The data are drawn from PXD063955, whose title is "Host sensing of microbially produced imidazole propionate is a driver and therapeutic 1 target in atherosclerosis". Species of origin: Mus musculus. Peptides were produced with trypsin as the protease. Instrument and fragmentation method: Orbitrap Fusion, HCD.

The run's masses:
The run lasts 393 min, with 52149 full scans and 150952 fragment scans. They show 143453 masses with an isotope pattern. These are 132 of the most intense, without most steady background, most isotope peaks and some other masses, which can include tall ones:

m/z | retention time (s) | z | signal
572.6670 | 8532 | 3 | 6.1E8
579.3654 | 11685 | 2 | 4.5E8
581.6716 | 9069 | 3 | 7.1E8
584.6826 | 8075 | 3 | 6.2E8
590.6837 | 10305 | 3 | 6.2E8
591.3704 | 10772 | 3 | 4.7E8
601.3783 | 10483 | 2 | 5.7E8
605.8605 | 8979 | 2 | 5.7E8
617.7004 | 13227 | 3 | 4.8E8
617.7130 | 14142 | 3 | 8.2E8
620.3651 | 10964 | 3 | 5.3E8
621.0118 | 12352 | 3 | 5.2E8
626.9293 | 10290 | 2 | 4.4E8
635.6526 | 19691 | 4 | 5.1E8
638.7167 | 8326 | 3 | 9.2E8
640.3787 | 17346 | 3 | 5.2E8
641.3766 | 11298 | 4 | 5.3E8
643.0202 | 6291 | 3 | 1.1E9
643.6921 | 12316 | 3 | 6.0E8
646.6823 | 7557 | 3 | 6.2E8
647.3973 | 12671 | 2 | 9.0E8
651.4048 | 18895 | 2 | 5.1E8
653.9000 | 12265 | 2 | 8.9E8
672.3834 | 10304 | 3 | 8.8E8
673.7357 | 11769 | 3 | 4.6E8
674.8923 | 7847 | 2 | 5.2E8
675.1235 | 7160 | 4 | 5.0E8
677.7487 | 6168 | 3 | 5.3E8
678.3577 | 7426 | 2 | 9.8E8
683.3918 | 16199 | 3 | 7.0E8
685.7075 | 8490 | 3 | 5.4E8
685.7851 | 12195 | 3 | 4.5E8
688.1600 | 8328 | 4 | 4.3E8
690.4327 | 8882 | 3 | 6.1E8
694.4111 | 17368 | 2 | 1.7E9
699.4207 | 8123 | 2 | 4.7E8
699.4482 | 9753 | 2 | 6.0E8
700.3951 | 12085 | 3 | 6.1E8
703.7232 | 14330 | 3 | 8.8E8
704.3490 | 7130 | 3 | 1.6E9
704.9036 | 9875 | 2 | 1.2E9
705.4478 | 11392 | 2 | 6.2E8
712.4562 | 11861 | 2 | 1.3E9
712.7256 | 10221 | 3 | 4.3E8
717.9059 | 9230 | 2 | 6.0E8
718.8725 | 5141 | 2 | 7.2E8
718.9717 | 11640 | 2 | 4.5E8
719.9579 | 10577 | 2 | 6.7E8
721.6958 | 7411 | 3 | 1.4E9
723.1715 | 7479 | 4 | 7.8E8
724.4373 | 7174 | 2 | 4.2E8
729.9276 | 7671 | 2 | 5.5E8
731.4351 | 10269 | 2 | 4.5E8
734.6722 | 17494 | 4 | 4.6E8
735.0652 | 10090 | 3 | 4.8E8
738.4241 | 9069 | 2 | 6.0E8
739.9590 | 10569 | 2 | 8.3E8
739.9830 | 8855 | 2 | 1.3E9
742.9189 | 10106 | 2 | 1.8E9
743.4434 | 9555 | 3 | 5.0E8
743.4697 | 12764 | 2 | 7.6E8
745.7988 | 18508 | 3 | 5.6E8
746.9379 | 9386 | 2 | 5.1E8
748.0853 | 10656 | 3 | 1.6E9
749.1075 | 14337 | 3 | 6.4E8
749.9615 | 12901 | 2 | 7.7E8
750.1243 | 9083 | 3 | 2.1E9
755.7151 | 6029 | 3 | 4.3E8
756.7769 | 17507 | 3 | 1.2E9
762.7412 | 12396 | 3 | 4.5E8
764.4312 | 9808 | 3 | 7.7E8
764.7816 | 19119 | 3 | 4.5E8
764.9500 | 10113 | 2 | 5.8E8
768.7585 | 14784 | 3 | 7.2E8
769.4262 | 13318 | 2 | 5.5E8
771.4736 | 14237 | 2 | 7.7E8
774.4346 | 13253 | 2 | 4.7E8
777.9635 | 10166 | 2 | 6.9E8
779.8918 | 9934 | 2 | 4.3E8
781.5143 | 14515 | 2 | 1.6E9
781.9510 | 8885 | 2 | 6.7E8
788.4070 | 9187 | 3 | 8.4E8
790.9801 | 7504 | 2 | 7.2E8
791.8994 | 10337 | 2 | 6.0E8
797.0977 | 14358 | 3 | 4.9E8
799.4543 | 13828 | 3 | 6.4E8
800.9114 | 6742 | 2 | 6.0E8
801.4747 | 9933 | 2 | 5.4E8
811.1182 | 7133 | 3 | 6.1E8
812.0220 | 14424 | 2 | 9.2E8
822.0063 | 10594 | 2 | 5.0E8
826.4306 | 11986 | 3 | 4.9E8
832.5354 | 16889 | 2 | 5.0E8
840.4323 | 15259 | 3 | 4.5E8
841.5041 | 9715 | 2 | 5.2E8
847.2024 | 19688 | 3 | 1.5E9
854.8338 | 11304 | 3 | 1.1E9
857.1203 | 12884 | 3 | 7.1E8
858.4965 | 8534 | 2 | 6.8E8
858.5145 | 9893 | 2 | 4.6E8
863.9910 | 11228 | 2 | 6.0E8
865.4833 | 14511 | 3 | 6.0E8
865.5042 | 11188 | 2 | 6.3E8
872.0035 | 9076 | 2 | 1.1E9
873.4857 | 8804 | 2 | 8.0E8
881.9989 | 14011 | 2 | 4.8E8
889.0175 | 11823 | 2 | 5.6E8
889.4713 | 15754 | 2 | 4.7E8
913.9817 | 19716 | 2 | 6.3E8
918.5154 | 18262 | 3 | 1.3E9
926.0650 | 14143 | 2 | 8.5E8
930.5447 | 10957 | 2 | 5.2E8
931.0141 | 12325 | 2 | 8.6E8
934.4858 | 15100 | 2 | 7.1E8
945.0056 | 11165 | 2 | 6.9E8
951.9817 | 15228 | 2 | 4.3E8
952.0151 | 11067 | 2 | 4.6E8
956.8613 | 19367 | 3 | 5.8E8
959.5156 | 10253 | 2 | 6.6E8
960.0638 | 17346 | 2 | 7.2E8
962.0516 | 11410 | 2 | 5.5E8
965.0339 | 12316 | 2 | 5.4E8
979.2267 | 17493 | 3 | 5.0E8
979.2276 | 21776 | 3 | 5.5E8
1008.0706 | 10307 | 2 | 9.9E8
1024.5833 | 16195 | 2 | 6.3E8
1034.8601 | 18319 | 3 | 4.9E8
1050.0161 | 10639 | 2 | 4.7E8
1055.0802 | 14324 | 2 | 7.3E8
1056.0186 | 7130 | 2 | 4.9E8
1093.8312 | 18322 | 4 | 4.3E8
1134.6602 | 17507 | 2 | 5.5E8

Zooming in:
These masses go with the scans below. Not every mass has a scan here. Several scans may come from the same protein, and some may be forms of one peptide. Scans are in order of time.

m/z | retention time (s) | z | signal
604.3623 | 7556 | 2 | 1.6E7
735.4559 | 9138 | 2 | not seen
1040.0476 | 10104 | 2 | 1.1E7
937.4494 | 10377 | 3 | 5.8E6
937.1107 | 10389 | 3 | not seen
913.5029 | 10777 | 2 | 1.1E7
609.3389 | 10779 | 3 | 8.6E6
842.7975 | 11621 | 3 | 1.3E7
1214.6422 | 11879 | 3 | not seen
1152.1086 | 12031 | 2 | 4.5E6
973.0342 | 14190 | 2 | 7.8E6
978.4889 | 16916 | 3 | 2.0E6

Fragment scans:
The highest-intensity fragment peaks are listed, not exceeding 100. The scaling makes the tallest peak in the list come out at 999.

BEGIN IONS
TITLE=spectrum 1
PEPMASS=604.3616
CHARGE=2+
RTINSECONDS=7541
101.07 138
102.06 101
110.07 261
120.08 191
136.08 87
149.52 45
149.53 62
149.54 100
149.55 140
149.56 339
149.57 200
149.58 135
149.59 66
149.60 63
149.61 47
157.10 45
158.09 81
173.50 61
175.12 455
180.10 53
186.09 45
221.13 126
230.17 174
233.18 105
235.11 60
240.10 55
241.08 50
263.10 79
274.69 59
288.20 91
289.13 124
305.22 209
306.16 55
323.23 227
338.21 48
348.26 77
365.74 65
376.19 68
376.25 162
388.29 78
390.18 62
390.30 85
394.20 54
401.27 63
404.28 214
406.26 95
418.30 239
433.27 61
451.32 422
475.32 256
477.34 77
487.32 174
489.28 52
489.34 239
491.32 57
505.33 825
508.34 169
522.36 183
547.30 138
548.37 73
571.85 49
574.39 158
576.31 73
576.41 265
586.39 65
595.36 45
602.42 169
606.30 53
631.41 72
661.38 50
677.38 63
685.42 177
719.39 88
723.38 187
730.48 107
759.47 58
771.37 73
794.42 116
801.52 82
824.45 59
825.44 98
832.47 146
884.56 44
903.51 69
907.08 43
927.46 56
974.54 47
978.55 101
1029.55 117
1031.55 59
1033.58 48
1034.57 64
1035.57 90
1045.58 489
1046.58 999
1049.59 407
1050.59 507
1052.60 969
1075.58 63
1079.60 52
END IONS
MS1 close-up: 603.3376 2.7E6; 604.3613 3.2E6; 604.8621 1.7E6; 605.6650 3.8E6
Interpreted peaks: 175.12: y1 | 489.34: b2 | 305.22: intact tag | 602.42: b3 | 376.25: b1 | 832.47: y7 | 101.07: Imm-Q | 289.13: y2-17 | 730.48: b4 | 719.39: y6 | 801.52: b5 | 158.09: y1-17 | 348.26: a1 | 390.18: y3-17 | 306.16: y2 | 606.30: y5 | 595.36: p-18^2
Call: (tmtpro)-AILQATMR 90%
Source protein: Aminoacyl tRNA synthase complex-interacting multifunctional protein 1 (Aimp1, P31230)

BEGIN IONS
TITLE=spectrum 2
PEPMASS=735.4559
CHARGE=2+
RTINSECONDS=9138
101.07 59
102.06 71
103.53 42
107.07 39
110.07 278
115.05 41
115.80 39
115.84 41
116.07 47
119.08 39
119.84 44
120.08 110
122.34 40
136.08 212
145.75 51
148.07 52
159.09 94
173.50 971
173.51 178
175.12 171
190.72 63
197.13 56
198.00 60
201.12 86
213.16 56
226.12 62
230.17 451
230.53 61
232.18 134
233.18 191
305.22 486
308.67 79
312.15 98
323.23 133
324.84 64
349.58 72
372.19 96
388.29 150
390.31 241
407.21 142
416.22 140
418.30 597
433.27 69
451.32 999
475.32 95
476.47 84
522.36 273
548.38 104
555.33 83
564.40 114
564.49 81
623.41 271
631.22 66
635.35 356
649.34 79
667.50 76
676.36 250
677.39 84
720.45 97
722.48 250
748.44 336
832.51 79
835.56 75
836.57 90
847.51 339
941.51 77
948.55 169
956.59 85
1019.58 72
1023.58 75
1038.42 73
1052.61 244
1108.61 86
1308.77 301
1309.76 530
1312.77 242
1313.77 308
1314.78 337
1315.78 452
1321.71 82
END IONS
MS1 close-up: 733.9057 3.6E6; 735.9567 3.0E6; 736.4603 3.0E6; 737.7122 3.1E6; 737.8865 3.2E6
Interpreted peaks: 451.32: y1 | 418.30: b1 | 305.22: intact tag | 635.35: b3 | 847.51: b5 | 748.44: b4 | 522.36: y2 | 623.41: y3 | 722.48: y4 | 1052.61: y7 | 390.31: a1 | 948.55: b6 | 720.45: a4 | 475.32: b2 | 835.56: y5 | 1019.58: b7
Call: (tmtpro)-IGC(cam)IVTAK(tmtpro) 99%
Source protein: Aminoacyl tRNA synthase complex-interacting multifunctional protein 1 (Aimp1, P31230)

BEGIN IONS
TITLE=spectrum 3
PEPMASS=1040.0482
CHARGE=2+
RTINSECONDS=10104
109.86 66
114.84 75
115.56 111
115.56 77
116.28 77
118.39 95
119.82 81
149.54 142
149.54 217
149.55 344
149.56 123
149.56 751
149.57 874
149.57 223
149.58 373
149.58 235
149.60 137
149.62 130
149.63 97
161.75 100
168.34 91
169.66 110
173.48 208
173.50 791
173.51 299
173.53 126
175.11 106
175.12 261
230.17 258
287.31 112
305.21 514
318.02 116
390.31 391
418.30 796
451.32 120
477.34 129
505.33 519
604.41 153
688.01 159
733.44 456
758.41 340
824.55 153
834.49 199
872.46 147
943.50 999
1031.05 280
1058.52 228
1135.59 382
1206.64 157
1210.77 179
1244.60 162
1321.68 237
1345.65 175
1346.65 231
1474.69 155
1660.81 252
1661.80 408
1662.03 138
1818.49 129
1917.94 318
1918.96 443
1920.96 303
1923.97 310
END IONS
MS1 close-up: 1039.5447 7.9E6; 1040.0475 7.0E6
Interpreted peaks: no assignments
Call: no peptide assigned

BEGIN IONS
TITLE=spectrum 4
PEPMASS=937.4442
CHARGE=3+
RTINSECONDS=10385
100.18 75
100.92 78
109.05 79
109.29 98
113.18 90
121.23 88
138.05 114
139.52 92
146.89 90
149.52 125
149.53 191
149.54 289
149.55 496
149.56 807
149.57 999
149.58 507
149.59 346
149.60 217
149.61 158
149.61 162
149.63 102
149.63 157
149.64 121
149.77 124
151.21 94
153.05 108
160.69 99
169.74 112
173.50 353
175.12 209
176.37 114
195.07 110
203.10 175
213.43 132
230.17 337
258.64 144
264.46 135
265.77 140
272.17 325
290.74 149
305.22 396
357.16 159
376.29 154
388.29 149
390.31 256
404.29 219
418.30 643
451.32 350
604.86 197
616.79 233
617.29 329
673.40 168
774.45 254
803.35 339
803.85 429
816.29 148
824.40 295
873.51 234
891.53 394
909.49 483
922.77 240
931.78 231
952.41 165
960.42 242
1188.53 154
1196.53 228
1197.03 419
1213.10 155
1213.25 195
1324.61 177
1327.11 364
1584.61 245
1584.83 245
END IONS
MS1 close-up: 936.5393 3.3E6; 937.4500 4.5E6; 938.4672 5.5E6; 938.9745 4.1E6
Interpreted peaks: 418.30: b1 | 803.85: y13^2 isotope | 1197.03: y20^2 isotope | 305.22: intact tag | 891.53: b5 | 803.35: y13^2 | 617.29: y10^2 isotope | 272.17: y2 | 390.31: a1 | 774.45: b4-18 | 873.51: b5-18 | 616.79: y10^2 | 1196.53: y20^2 | 175.12: y1 | 673.40: b3-18
Call: (tmtpro)-IWSTVPTDEEDEMEEATNRPR picked at isotope +1 15% or (tmtpro)-IWSTVPTDEEDEMEEATN(deam)RPR 15%
A deamidated peptide is hard to tell from a heavier isotope of the unmodified one.
Source protein: Ribosome biogenesis protein WDR12 (Wdr12, Q9JJA4), if the peptide is right

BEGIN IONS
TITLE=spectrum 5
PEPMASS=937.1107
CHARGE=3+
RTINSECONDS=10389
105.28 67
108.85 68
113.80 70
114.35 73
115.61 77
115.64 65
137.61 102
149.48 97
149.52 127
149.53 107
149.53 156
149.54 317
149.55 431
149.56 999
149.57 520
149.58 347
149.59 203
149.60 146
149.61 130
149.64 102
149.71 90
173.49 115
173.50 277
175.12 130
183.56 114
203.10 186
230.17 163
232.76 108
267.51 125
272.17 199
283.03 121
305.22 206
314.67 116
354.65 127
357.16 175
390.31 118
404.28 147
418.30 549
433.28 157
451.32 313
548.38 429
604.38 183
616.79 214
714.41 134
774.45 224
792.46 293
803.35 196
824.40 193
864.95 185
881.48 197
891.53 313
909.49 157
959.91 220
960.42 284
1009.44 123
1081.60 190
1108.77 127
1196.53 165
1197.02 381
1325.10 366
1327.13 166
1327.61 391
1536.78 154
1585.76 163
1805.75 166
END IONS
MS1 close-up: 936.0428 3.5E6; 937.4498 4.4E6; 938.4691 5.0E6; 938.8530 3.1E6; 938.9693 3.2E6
Interpreted peaks: 418.30: b1 | 891.53: b5 | 792.46: b4 | 960.42: y16^2 isotope | 774.45: b4-18 | 959.91: y16^2 | 616.79: y10^2 | 305.22: intact tag | 272.17: y2 | 803.35: y13^2 | 604.38: b2 | 1196.53: y20^2 | 714.41: y6 | 175.12: y1 | 1009.44: y17^2 | 390.31: a1
Call: (tmtpro)-IWSTVPTDEEDEMEEATNRPR 90%
Source protein: Ribosome biogenesis protein WDR12 (Wdr12, Q9JJA4)

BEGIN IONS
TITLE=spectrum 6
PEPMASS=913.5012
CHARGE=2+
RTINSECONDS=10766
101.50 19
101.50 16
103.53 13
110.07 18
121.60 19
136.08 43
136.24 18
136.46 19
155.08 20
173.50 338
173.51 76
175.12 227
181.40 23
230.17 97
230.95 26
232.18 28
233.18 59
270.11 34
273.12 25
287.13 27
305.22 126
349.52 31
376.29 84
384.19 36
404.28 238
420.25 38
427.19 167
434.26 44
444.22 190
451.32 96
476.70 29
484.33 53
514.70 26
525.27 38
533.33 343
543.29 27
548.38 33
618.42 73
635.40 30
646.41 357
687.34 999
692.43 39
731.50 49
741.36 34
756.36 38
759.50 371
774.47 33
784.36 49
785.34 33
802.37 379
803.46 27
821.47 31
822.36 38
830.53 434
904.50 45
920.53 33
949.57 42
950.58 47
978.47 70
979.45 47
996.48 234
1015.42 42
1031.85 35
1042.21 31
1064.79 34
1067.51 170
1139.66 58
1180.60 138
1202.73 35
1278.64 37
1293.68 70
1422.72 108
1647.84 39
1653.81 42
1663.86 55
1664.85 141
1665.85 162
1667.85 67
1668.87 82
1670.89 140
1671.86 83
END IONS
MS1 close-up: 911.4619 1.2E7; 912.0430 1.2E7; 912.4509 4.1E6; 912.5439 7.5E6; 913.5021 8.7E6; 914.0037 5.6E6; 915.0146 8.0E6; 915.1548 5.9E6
Interpreted peaks: 687.34: y7 | 830.53: b5 | 802.37: y8 | 759.50: b4 | 646.41: b3 | 533.33: b2 | 404.28: b1 | 996.48: y10 | 175.12: y1 | 444.22: y4 | 1067.51: y11 | 427.19: y4-17 | 1180.60: y12 | 305.22: intact tag | 1422.72: y14 | 376.29: a1 | 618.42: a3 | 1293.68: y13 | 978.47: y10-18 | 1139.66: b8 | 731.50: a4 | 784.36: y8-18 | 979.45: y10-17 | 904.50: p-18^2 | 270.11: internal-PN(deam)G | 785.34: y8-17 | 543.29: y5 | 273.12: y2-17 | 155.08: internal-PG
Call: (tmtpro)-VEILAPPN(deam)GSVPGDR 99%
Source protein: Aminoacyl tRNA synthase complex-interacting multifunctional protein 1 (Aimp1, P31230)

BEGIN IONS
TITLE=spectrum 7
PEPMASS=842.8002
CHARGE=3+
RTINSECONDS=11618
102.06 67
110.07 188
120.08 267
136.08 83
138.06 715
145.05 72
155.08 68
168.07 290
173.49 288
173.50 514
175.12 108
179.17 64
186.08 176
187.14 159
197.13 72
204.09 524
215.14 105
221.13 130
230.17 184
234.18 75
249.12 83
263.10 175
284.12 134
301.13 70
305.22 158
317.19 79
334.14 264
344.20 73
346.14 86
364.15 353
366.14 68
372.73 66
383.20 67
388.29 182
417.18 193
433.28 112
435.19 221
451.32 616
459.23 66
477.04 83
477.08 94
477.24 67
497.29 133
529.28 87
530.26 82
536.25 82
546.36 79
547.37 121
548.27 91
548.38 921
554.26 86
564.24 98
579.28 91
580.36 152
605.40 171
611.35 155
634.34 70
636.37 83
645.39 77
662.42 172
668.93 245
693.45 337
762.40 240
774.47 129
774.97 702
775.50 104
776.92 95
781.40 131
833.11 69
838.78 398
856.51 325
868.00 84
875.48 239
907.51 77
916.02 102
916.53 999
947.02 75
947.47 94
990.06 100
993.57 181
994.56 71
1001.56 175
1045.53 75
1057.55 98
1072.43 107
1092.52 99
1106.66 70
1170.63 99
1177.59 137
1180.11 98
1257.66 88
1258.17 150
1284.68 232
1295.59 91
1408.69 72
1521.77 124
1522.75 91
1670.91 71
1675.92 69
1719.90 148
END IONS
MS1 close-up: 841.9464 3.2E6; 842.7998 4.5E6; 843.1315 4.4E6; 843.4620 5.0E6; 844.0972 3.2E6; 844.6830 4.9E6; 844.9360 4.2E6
Interpreted peaks: 916.53: y11^2 | 548.38: y2 | 774.97: y8^2 | 451.32: y1 | 364.15: internal-TFD | 120.08: Imm-F | 334.14: internal-FDA | 668.93: y6^2 | 435.19: internal-TFDA | 1001.56: internal-PDK(tmtpro)ELN | 662.42: y3 | 187.14: a2 | 305.22: intact tag | 284.12: internal-PGE | 215.14: b2 | 775.50: y4 | 990.06: y12^2 | 548.27: b5 | 346.14: internal-TFD-18 | 868.00: y10^2 | 530.26: b5-18 | 645.39: y3-17 | 907.51: y11-18^2 | 344.20: b3-18 | 197.13: b2-18 | 477.24: b4 | 102.06: Imm-E | 459.23: b4-18
Call: ITFDAFPGEPDK(tmtpro)ELNPK(tmtpro) 99%
Source protein: Aminoacyl tRNA synthase complex-interacting multifunctional protein 1 (Aimp1, P31230)

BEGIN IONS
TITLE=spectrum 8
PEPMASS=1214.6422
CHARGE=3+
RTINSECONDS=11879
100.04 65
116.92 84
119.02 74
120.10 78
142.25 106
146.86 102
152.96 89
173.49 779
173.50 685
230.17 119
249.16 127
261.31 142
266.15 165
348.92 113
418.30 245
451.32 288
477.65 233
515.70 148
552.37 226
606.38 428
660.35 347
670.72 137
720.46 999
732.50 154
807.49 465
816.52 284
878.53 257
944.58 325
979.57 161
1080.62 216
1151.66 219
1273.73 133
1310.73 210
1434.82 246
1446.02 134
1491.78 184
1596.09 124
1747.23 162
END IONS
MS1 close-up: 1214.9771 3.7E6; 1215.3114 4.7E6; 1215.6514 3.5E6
Interpreted peaks: 720.46: y4 | 807.49: y5 | 606.38: b3 | 944.58: b6 | 451.32: y1 | 816.52: b5 | 878.53: y6 | 1434.82: y12 | 418.30: b1 | 552.37: y2 | 1151.66: y9 | 1080.62: y8 | 1491.78: b11 | 979.57: y7
Call: (tmtpro)-LSTPLQTNC(cam)TASESVVQSPSVATTASPATK(tmtpro) 90%
Source protein: Aminoacyl tRNA synthase complex-interacting multifunctional protein 1 (Aimp1, P31230)

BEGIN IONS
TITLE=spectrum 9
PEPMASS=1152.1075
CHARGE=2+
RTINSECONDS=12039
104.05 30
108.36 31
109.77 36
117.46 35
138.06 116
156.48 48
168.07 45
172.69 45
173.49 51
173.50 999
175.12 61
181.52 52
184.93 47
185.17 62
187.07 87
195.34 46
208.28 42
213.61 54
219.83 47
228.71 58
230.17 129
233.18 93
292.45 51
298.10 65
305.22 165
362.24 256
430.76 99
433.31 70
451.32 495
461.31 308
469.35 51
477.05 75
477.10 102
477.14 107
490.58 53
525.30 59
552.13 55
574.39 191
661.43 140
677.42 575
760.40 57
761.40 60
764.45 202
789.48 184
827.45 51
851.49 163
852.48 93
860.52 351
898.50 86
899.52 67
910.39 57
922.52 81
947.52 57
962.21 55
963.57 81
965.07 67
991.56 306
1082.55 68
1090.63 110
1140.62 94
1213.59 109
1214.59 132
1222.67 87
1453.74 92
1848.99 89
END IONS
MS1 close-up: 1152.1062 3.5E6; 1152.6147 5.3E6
Interpreted peaks: 677.42: y3 | 451.32: y1 | 860.52: b6 | 461.31: b2 | 991.56: b7 | 362.24: b1 | 764.45: y4 | 574.39: b3 | 789.48: b5 | 305.22: intact tag | 851.49: y5 | 661.43: b4 | 1214.59: y8 isotope | 1090.63: b8 | 1213.59: y8 | 922.52: y6 | 963.57: a7 | 433.31: a2 | 1082.55: y7
Call: (tmtpro)-GVLSQAMVMC(cam)ASSPEK(tmtpro) 99%
Source protein: Aminoacyl tRNA synthase complex-interacting multifunctional protein 1 (Aimp1, P31230)

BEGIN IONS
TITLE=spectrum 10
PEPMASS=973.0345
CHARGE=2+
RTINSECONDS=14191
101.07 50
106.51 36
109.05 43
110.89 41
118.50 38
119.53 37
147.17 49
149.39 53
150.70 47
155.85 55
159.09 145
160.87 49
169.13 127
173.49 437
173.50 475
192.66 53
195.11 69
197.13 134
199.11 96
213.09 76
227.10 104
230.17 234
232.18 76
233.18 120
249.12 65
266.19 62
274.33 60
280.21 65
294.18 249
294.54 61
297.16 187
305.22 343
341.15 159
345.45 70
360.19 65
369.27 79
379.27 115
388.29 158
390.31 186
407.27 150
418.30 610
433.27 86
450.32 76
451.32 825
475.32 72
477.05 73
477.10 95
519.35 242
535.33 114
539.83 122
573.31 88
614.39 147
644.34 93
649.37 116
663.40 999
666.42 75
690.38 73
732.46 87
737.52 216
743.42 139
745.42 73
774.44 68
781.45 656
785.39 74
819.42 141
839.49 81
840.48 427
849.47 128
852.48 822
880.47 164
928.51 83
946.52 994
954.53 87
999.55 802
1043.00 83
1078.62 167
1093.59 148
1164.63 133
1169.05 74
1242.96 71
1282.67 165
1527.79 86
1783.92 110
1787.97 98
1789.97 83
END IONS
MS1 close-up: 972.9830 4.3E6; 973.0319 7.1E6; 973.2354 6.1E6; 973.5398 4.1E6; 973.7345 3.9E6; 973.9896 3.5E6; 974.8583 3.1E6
Interpreted peaks: 663.40: y3 | 946.52: y6 | 451.32: y1 | 852.48: b5 | 999.55: b6 | 781.45: b4 | 418.30: b1 | 305.22: intact tag | 519.35: b2 | 390.31: a1 | 1282.67: b9 | 1093.59: y7 | 1164.63: y8 | 849.47: y5 | 227.10: internal-EP | 199.11: internal-EP-28 | 1527.79: y11 | 928.51: y6-18 | 213.09: internal-PD | 666.42: b3 | 774.44: y4-18 | 249.12: internal-TF
Call: (tmtpro)-ITFDAFPGEPDK(tmtpro) 99%
Source protein: Aminoacyl tRNA synthase complex-interacting multifunctional protein 1 (Aimp1, P31230)

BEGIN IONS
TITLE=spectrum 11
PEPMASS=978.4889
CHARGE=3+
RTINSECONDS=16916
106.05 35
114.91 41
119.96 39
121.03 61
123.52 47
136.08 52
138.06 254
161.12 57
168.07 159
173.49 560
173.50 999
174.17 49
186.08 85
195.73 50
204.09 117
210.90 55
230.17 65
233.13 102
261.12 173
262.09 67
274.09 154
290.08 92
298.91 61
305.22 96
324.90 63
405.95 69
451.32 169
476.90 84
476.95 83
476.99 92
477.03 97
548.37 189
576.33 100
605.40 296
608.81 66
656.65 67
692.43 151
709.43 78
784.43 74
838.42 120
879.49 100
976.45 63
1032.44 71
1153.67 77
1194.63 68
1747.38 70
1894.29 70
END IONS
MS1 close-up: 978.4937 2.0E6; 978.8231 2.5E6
Interpreted peaks: no assignments
Call: not identified

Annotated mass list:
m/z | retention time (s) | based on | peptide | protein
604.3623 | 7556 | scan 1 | (tmtpro)-AILQATMR | Aimp1
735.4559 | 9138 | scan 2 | (tmtpro)-IGC(cam)IVTAK(tmtpro) | Aimp1
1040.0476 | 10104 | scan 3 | unknown | -
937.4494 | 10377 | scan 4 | (tmtpro)-IWSTVPTDEEDEMEEATNRPR picked at isotope +1 (only a guess) | Wdr12, if the peptide is right
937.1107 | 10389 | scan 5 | (tmtpro)-IWSTVPTDEEDEMEEATNRPR | Wdr12
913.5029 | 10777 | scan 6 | (tmtpro)-VEILAPPN(deam)GSVPGDR | Aimp1
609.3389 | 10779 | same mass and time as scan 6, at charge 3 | (tmtpro)-VEILAPPN(deam)GSVPGDR | Aimp1
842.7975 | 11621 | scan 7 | ITFDAFPGEPDK(tmtpro)ELNPK(tmtpro) | Aimp1
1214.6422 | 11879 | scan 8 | (tmtpro)-LSTPLQTNC(cam)TASESVVQSPSVATTASPATK(tmtpro) | Aimp1
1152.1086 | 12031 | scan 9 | (tmtpro)-GVLSQAMVMC(cam)ASSPEK(tmtpro) | Aimp1
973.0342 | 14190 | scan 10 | (tmtpro)-ITFDAFPGEPDK(tmtpro) | Aimp1
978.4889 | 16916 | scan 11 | unknown | -

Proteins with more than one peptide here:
- Scans 1, 2, 6, 7, 8, 9 and 10: 7 peptides of Aminoacyl tRNA synthase complex-interacting multifunctional protein 1 (Aimp1, P31230). These scans cover residues 36-43, 82-111, 157-164 and 218-265 of its 310 residues.